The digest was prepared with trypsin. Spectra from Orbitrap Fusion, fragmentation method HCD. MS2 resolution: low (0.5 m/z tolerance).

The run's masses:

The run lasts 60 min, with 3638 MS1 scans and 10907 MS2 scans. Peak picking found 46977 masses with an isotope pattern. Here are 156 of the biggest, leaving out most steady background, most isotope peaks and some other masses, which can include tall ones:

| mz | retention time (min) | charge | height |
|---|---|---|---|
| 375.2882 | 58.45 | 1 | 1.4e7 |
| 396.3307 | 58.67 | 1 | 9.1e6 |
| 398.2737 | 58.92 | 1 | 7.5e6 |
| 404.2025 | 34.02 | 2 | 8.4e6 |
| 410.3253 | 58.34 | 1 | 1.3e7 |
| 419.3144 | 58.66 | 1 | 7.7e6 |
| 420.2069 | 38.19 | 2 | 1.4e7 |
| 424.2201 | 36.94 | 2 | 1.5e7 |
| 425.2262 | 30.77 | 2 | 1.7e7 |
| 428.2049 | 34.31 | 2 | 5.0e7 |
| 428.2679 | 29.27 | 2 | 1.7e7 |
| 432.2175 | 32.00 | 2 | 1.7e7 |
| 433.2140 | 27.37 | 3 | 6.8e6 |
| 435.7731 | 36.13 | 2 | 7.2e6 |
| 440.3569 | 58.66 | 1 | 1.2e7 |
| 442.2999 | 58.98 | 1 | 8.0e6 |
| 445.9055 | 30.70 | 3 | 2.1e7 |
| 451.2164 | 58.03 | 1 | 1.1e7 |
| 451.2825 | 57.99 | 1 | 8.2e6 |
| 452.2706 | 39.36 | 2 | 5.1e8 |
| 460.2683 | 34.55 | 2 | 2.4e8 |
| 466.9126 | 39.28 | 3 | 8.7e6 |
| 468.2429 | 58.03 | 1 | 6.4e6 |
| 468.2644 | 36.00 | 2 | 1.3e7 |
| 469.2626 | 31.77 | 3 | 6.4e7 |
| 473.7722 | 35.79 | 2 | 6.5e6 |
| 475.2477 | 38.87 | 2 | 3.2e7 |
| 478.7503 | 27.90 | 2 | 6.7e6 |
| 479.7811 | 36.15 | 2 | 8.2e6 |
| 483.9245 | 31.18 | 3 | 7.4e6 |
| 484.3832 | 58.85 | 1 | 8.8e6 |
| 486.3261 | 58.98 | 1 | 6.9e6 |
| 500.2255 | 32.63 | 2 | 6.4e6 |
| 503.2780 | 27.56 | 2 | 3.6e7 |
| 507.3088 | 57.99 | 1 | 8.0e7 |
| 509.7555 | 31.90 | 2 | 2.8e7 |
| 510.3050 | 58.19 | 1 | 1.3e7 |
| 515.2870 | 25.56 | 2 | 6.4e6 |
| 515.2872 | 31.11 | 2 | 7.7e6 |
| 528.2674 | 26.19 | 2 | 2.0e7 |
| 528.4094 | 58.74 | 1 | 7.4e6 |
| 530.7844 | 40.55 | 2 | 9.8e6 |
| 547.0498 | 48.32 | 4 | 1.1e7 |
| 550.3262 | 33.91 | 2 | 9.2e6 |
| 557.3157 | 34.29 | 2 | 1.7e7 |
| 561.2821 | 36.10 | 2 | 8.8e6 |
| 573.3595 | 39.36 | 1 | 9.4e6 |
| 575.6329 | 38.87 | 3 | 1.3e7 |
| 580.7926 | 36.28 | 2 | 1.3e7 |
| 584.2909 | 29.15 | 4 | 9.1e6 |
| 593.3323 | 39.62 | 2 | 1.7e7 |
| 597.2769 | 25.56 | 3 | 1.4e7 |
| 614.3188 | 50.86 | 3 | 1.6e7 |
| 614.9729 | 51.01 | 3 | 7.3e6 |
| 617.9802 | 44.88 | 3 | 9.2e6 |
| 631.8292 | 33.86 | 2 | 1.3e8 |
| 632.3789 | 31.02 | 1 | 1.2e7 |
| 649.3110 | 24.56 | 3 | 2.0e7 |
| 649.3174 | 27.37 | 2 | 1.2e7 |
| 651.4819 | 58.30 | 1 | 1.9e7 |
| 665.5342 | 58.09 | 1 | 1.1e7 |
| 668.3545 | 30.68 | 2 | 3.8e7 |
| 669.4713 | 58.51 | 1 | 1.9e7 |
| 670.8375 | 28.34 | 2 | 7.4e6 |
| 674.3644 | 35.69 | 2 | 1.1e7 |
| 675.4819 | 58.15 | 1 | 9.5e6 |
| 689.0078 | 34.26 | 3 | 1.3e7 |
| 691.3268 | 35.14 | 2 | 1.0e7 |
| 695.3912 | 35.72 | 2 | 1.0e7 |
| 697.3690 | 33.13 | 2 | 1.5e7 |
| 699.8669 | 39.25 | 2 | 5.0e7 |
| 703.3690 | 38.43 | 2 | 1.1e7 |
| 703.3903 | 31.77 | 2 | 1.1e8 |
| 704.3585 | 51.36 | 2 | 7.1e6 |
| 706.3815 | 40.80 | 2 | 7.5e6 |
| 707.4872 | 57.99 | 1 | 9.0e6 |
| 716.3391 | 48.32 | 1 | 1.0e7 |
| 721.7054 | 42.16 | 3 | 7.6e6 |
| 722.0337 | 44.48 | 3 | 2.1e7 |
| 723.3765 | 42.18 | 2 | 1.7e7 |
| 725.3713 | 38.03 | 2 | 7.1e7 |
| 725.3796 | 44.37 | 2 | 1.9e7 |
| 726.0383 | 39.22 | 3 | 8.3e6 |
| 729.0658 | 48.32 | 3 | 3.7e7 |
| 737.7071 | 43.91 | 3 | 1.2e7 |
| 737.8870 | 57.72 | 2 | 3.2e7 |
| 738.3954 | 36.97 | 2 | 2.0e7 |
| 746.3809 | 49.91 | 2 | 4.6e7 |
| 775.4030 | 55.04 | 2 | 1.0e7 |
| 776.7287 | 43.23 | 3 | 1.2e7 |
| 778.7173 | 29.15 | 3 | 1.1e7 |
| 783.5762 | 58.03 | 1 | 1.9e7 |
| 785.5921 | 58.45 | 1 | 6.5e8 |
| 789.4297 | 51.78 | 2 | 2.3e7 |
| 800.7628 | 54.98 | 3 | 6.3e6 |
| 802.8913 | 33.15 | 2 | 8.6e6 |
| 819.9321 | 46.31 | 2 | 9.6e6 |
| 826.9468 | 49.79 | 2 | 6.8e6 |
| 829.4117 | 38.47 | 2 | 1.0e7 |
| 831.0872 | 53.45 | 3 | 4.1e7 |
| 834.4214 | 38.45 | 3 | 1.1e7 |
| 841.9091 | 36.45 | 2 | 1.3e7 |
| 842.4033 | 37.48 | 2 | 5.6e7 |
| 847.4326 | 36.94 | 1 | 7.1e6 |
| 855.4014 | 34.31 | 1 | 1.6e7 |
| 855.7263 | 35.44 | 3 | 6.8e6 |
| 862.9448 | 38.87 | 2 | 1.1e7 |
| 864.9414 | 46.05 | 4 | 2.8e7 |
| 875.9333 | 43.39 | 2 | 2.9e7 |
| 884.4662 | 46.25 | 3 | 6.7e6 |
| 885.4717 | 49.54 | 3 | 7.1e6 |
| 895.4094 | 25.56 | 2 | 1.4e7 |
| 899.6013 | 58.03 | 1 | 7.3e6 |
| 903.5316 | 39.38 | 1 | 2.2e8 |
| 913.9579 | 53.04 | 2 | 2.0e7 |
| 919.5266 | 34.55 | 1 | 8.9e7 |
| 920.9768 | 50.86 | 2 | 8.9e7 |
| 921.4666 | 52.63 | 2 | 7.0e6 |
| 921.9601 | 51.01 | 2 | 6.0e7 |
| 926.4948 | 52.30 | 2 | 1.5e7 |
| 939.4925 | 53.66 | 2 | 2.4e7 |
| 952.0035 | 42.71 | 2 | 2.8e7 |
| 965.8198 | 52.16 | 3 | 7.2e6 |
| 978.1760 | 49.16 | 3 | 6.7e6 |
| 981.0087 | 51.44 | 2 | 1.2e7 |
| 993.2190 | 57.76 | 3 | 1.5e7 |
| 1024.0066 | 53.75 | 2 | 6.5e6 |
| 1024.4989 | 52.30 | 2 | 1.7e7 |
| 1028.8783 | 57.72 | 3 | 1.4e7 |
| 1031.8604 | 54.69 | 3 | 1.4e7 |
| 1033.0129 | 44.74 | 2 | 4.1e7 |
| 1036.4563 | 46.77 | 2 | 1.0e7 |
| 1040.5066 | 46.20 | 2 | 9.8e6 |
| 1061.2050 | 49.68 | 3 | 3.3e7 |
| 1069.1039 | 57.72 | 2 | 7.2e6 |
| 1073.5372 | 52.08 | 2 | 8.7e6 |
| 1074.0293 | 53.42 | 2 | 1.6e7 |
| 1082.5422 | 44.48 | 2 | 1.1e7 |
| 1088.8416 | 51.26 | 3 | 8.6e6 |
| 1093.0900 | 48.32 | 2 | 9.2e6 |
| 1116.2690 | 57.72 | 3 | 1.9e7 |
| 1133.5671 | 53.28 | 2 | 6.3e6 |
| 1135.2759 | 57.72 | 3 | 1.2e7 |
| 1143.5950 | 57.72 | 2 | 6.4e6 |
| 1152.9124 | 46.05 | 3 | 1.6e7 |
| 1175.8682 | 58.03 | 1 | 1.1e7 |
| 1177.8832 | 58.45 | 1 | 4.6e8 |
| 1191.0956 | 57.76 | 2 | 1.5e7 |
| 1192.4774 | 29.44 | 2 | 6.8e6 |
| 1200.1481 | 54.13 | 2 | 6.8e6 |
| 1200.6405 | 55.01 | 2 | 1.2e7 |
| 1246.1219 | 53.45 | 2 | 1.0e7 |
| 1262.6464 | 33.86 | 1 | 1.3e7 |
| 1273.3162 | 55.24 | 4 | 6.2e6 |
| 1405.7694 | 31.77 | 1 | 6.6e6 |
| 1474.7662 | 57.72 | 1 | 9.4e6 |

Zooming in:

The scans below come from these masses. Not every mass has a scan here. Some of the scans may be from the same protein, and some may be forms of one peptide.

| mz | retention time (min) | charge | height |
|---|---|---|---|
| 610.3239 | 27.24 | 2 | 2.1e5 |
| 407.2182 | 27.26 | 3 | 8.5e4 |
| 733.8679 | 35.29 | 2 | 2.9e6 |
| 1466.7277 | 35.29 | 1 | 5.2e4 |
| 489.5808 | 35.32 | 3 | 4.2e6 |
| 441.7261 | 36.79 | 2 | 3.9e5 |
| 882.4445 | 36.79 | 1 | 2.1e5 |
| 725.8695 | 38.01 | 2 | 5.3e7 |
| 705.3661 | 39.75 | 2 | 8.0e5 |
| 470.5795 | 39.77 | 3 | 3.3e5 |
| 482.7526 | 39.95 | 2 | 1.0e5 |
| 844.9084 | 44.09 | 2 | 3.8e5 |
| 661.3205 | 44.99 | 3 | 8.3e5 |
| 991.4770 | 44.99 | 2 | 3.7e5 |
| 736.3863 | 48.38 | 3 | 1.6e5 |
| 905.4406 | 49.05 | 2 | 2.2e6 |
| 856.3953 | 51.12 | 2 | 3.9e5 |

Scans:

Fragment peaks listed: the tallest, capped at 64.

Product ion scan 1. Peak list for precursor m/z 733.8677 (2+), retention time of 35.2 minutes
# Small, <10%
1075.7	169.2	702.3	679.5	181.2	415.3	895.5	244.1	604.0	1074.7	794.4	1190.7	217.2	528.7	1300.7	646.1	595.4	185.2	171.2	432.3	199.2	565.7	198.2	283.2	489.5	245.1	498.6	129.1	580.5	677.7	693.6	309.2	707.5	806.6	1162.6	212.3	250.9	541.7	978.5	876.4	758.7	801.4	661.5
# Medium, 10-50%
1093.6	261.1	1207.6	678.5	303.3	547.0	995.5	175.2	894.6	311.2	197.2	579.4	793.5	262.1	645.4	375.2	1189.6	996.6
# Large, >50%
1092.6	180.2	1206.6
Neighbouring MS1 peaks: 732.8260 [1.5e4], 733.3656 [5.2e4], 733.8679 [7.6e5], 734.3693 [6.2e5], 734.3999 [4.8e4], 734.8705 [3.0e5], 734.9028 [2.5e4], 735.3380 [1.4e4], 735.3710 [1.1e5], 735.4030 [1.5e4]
Marked peaks:
1092.6: y9
1206.6: y10
1093.6: y9 iso1
261.1: b2
1207.6: y10 iso1
678.5: y5
303.3: y2
547.0: y9^2
995.5: y8
175.2: y1
894.6: y7
579.4: y4
793.5: y6
375.2: b3
1189.6: y10-17
996.6: y8 iso1
1075.7: y9-17
679.5: y5 iso1
415.3: y3-17
895.5: y7 iso1
244.1: b2-17
604.0: y10^2
1074.7: y9-18
794.4: y6 iso1
1190.7: y10-17 iso1
432.3: y3
580.5: y4 iso1
978.5: y8-17
876.4: y7-18
Top candidate: LM[Oxidation]NPTTDVFEKR (very high, 99%)

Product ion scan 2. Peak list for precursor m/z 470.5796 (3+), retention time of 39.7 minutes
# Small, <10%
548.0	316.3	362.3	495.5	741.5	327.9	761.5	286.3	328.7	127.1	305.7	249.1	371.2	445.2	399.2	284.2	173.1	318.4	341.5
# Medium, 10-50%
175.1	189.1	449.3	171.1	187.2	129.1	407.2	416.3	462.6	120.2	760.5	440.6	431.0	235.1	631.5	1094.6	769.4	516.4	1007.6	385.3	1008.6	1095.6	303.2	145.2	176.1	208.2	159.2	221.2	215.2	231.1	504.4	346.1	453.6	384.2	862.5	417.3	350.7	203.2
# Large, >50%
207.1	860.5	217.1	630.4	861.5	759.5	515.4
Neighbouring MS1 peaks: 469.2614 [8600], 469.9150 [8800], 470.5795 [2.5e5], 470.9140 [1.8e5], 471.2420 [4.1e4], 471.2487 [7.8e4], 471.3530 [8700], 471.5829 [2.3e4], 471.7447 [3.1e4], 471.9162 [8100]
Marked peaks:
860.5: y7
217.1: b2
630.4: y5
861.5: y7 iso1
759.5: y6
515.4: y4
175.1: y1
189.1: a2
416.3: y3
120.2: imm(F)
760.5: y6 iso1
431.0: y7^2
631.5: y5 iso1
1094.6: y9
516.4: y4 iso1
1007.6: y8
385.3: b4-18
1095.6: y9 iso1
303.2: y2
504.4: y8^2
417.3: y3 iso1
548.0: y9^2
316.3: b3
495.5: y8-18^2
286.3: y2-17
371.2: y6-18^2
399.2: y3-17
Top candidate: TDVSFTEDVLKR (very high, 99%)

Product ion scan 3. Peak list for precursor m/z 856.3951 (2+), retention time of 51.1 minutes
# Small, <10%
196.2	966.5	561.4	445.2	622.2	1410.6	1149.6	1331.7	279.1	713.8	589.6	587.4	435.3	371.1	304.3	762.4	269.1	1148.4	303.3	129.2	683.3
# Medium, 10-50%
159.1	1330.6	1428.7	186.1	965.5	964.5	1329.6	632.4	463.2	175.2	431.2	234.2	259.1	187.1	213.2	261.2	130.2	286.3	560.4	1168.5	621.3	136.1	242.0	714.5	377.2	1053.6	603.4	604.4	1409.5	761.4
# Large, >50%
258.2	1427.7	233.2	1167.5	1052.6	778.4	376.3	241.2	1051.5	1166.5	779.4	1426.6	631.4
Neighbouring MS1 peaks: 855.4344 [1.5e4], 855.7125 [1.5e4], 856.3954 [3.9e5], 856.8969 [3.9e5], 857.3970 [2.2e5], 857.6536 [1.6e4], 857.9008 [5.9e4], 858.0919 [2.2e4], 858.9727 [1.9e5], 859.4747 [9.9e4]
Marked peaks:
258.2: a2
778.4: y6
1051.5: y8
1166.5: y9
1426.6: y11
631.4: y5
964.5: y7
1329.6: y10
632.4: y5 iso1
175.2: y1
431.2: y3
286.3: b2
560.4: y4
136.1: imm(Y)
1409.5: b11
761.4: y6-17
1410.6: b11 iso1
1149.6: y9-17
713.8: y11^2
762.4: y6-17 iso1
269.1: b2-17
1148.4: y9-18
303.3: y2
Top candidate: WVPYDSWFAEQQR (very high, 99%)

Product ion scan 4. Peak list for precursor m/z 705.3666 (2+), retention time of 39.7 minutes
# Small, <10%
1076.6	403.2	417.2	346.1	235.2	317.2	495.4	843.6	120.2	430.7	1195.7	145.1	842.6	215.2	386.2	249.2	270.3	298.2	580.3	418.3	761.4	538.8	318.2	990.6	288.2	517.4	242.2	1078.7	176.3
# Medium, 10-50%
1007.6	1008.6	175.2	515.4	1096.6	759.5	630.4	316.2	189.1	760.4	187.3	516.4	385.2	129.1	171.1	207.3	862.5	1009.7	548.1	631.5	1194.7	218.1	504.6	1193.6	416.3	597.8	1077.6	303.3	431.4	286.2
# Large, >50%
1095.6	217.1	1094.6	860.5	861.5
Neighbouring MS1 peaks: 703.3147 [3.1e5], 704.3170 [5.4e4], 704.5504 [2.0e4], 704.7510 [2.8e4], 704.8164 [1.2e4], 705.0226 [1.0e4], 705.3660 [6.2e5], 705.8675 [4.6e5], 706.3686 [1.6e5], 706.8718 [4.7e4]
Same neutral mass as scan 2, at another charge and at about the same time. Shared peaks include scan 2's y5, y6, y7, y7^2, y8, y8^2, y9 and y9^2.
Marked peaks:
217.1: b2
1094.6: y9
860.5: y7
1007.6: y8
175.2: y1
515.4: y4
759.5: y6
630.4: y5
316.2: b3
189.1: a2
516.4: y4 iso1
385.2: b4-18
548.1: y9^2
631.5: y5 iso1
504.6: y8^2
1193.6: y10
416.3: y3
1077.6: y9-17
303.3: y2
286.2: y2-17
1076.6: y9-18
403.2: b4
495.4: y8-18^2
843.6: y7-17
120.2: imm(F)
430.7: y7^2
842.6: y7-18
298.2: b3-18
538.8: y9-18^2
990.6: y8-17
288.2: a3
1078.7: y9-17 iso1
Top candidate: TDVSFTEDVLKR (very high, 99%)

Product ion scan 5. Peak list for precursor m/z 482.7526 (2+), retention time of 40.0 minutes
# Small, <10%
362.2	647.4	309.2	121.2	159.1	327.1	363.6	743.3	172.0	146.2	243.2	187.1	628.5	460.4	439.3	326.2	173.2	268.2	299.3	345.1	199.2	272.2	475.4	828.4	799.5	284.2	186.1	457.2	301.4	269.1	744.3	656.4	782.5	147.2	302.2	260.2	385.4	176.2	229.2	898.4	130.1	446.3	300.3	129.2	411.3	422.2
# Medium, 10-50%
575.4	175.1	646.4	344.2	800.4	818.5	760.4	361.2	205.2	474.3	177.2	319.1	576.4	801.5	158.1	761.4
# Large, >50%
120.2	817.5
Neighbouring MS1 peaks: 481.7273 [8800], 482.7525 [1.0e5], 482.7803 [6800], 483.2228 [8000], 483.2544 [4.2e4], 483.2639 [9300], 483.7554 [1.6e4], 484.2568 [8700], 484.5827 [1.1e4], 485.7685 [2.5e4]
Marked peaks:
817.5: y7
575.4: y4
175.1: y1
646.4: y5
344.2: y2-17
800.4: y7-17
818.5: y7 iso1
760.4: y6
361.2: y2
205.2: b2
474.3: y3
177.2: a2
319.1: b3
576.4: y4 iso1
801.5: y7-17 iso1
158.1: y1-17
761.4: y6 iso1
362.2: y2 iso1
647.4: y5 iso1
159.1: imm(W)
187.1: b2-18
628.5: y5-18
475.4: y3 iso1
799.5: y7-18
457.2: y3-17
Top candidate: FGNATIWR (very high, 99%)

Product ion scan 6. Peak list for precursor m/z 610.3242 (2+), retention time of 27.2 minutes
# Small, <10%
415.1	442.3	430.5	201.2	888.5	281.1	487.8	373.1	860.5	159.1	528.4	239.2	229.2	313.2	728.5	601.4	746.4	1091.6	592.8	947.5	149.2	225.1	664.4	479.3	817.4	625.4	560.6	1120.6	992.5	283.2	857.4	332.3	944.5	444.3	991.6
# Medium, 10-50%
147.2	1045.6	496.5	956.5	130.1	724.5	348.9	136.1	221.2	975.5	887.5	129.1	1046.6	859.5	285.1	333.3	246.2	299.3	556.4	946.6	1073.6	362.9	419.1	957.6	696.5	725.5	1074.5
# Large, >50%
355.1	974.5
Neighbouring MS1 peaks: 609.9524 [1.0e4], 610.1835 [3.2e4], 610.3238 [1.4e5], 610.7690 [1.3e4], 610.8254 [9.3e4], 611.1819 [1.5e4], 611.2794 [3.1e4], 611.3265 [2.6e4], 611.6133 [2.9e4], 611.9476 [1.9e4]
Marked peaks:
974.5: b9
147.2: y1
496.5: y4 or y9^2
956.5: b9-18
130.1: y1-17
724.5: b7
136.1: imm(Y)
975.5: b9 iso1
887.5: b8
129.1: y1-18
859.5: a8
333.3: y3
246.2: y2
556.4: b5
1073.6: b10
362.9: b7^2
957.6: b9-18 iso1
696.5: a7
725.5: b7 iso1
1074.5: b10 iso1
442.3: b4
201.2: a2
888.5: b8 iso1
601.4: p-18^2
664.4: y6
479.3: y4-17
625.4: a6
1120.6: y10
991.6: y9
Top candidate: VEGRNPAYSVK (very high, 99%)

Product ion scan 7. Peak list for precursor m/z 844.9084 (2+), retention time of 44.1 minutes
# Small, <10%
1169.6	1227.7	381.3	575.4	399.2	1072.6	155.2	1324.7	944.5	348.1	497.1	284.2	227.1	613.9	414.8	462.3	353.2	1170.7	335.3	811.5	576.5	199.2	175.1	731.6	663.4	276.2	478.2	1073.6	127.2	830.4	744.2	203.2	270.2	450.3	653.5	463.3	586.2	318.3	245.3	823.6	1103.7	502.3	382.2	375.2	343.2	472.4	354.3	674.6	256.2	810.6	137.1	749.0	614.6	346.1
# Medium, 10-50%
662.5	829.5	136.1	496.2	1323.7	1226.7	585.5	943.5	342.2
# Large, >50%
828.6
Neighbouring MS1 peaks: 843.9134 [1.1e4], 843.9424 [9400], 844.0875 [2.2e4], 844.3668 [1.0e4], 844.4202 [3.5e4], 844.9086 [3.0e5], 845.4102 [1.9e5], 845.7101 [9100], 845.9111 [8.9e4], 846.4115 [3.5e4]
Marked peaks:
828.6: y8
662.5: y13^2
829.5: y8 iso1
136.1: imm(Y)
1323.7: y13
1226.7: y12
585.5: y11^2
943.5: y9
1169.6: y11
575.4: y5
1072.6: y10
1324.7: y13 iso1
944.5: y9 iso1
348.1: b3-18
613.9: y12^2
414.8: y8^2
462.3: y4
1170.7: y11 iso1
811.5: y8-17
576.5: y5 iso1
731.6: y7
276.2: y2
1073.6: y10 iso1
744.2: y14^2
203.2: b2
Top candidate: DSYPGPEDPGVISVTR (very high, 99%)

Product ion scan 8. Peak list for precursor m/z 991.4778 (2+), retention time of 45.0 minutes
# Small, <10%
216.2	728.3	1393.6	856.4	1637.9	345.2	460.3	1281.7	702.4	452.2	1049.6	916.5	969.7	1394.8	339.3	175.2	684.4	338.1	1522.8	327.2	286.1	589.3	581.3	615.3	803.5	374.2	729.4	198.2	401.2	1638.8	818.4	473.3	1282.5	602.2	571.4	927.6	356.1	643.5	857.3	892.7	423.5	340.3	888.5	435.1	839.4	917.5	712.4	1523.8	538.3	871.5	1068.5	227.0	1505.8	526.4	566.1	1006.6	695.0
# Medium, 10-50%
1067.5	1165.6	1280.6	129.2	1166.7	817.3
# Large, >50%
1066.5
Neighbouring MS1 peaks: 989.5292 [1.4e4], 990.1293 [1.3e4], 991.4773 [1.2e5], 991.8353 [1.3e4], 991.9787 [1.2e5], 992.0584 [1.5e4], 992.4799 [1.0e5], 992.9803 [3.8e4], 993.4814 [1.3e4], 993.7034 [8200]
Marked peaks:
1066.5: y8
1067.5: y8 iso1
1165.6: y9
1280.6: y10
1166.7: y9 iso1
817.3: b7
216.2: b2
728.3: y5
1393.6: y11
856.4: y6
1637.9: y13
345.2: b3
460.3: b4
1281.7: y10 iso1
702.4: b6
452.2: y3
1049.6: y8-17
916.5: b8
969.7: y7
1394.8: y11 iso1
175.2: y1
684.4: b6-18
338.1: y2
1522.8: y12
327.2: b3-18
589.3: b5
581.3: y4
729.4: y5 iso1
198.2: b2-18
1638.8: y13 iso1
818.4: b7 iso1
571.4: b5-18
857.3: y6 iso1
888.5: a8
839.4: y6-17
917.5: b8 iso1
1523.8: y12 iso1
1505.8: y12-17
Top candidate: SKEDELDVPLQFENYR (very high, 99%)

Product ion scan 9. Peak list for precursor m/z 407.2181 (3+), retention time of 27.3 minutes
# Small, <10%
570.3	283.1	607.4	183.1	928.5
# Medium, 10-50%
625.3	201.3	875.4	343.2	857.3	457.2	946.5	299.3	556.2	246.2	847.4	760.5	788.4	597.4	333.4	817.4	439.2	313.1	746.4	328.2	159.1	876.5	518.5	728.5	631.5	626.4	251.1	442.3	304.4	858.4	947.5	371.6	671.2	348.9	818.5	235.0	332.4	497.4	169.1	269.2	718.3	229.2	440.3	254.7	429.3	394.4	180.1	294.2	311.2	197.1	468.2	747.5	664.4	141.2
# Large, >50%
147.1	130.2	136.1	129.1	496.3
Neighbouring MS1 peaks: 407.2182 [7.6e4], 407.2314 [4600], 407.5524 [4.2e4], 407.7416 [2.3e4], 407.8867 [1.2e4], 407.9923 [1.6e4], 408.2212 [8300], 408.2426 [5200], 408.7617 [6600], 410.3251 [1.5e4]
Same neutral mass as scan 6, at another charge and at about the same time. Recurring here: scan 6's b4, y1, y2 and y6.
Marked peaks:
147.1: y1
136.1: imm(Y)
129.1: y1-18
496.3: y4
201.3: a2
246.2: y2
442.3: b4
497.4: y4 iso1
229.2: b2 or y2-17
664.4: y6
Top candidate: VEGRNPAYSVK (very high, 99%)

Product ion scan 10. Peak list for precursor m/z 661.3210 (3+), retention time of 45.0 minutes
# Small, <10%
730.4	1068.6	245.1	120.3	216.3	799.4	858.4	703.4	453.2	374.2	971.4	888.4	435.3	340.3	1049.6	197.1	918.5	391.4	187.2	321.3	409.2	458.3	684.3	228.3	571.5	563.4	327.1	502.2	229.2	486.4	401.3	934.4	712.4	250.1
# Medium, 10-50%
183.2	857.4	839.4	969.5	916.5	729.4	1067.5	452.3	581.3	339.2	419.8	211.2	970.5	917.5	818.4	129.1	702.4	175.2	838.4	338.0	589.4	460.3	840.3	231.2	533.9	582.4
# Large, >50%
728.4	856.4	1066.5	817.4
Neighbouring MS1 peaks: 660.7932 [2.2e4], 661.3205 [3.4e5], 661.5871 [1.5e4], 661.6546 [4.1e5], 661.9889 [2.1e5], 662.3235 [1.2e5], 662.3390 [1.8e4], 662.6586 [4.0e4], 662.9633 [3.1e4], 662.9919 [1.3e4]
The same neutral mass as scan 8, in a different charge state and at about the same time. Shared peaks include scan 8's b8, y1, y3, y4, y5, y6, y7 and y8.
Marked peaks:
728.4: y5
856.4: y6
1066.5: y8
817.4: b7
857.4: y6 iso1
839.4: y6-17
969.5: y7
916.5: b8
729.4: y5 iso1
1067.5: y8 iso1
452.3: y3
581.3: y4
970.5: y7 iso1
917.5: b8 iso1
818.4: b7 iso1
702.4: b6
175.2: y1
838.4: y6-18
589.4: b5
460.3: b4
840.3: y6-17 iso1
533.9: y8^2
582.4: y4 iso1
216.3: b2
799.4: b7-18
703.4: b6 iso1
453.2: y3 iso1
435.3: y3-17
1049.6: y8-17
409.2: b7^2
684.3: b6-18
563.4: y4-18
Top candidate: SKEDELDVPLQFENYR (very high, 99%)

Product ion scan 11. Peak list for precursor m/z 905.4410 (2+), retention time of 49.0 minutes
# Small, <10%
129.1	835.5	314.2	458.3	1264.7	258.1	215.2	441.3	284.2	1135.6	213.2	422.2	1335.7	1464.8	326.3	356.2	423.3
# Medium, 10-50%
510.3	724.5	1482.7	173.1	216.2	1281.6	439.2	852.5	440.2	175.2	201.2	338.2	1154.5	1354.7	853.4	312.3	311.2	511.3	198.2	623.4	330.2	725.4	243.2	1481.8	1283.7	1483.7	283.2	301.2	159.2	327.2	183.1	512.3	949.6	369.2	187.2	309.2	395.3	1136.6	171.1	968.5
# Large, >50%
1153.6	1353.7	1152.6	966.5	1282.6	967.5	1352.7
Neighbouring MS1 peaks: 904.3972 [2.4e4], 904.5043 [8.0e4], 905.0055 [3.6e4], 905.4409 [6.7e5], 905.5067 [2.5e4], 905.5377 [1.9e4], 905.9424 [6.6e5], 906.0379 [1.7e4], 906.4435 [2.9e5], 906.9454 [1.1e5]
Marked peaks:
1353.7: b13-18
1152.6: y9
966.5: y8
1282.6: b12-18
967.5: y8 iso1
1352.7: y11
510.3: y4
724.5: y6
216.2: b3
1281.6: y10
439.2: y3
852.5: y7
175.2: y1
338.2: y2
311.2: b4-18
198.2: b3-18
623.4: y5
725.4: y6 iso1
1481.8: y12
1283.7: b12-18 iso1
301.2: a4
159.2: imm(W)
129.1: b2
835.5: y7-17
458.3: b5
1135.6: y9-17
422.2: y3-17
1335.7: y11-17
Top candidate: GASLEAEWNQTLATYR (very high, 99%)

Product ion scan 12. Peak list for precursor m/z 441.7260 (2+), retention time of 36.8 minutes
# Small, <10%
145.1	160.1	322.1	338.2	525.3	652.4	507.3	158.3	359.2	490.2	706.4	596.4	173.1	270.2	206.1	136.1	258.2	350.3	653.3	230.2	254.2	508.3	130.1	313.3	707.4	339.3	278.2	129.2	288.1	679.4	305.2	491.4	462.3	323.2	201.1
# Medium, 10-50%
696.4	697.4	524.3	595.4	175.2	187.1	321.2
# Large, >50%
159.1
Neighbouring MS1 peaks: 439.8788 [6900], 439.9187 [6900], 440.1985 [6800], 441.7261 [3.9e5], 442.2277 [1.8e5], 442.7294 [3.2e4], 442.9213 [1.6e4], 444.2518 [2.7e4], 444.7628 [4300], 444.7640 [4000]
Marked peaks:
696.4: y5
697.4: y5 iso1
524.3: y3
595.4: y4
175.2: y1
187.1: b2
321.2: y2-17
338.2: y2
525.3: y3 iso1
507.3: y3-17
359.2: b4
596.4: y4 iso1
270.2: b3-18
136.1: imm(Y)
508.3: y3-17 iso1
Top candidate: SVTAWYR (very high, 98%)

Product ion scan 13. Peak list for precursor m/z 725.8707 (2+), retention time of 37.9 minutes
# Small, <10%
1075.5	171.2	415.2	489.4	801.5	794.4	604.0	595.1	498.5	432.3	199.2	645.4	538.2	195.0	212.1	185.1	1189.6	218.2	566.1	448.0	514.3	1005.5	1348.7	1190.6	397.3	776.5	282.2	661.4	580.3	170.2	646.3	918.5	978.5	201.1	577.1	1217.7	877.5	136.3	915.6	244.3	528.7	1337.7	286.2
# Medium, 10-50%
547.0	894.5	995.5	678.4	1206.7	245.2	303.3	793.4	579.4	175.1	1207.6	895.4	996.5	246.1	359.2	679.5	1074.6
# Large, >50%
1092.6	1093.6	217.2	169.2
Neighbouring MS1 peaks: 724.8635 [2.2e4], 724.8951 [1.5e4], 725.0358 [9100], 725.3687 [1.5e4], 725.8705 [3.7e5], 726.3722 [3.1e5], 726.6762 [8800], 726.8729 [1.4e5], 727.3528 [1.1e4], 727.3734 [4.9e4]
Compared with scan 1, this peptide measures about 15.99 Da lighter. Shared peaks include scan 1's y5, y6, y7, y8, y9, y9^2, y10 and y10^2. Moved by the same mass: that scan's b2 to 245.2, b3 to 359.2.
Marked peaks:
1092.6: y9
1093.6: y9 iso1
217.2: a2
547.0: y9^2
894.5: y7
995.5: y8
678.4: y5
1206.7: y10
245.2: b2
303.3: y2
793.4: y6
579.4: y4
175.1: y1
1207.6: y10 iso1
895.4: y7 iso1
996.5: y8 iso1
359.2: b3
679.5: y5 iso1
1074.6: y9-18
415.2: y3-17
489.4: y8-18^2
794.4: y6 iso1
604.0: y10^2
498.5: y8^2
432.3: y3
1189.6: y10-17
448.0: y7^2
1190.6: y10-17 iso1
397.3: y6^2
776.5: y6-17
661.4: y5-17
580.3: y4 iso1
978.5: y8-17
877.5: y7-17
1337.7: y11
286.2: y2-17
Top candidate: LMNPTTDVFEKR (very high, 99%)

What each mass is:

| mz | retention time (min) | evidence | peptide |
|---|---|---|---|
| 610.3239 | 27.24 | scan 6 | VEGRNPAYSVK |
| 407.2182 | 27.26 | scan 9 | VEGRNPAYSVK |
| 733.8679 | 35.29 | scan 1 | LM[Oxidation]NPTTDVFEKR |
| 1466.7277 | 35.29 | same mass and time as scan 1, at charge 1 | LM[Oxidation]NPTTDVFEKR |
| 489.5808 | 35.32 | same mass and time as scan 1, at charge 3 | LM[Oxidation]NPTTDVFEKR |
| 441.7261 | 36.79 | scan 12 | SVTAWYR |
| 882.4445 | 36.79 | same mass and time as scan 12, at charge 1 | SVTAWYR |
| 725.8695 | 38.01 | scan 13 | LMNPTTDVFEKR |
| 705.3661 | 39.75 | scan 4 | TDVSFTEDVLKR |
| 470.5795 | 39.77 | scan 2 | TDVSFTEDVLKR |
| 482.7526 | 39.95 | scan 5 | FGNATIWR |
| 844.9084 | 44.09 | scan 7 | DSYPGPEDPGVISVTR |
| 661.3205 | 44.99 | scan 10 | SKEDELDVPLQFENYR |
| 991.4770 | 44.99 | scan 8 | SKEDELDVPLQFENYR |
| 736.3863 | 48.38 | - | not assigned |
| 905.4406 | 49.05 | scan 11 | GASLEAEWNQTLATYR |
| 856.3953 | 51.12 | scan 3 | WVPYDSWFAEQQR |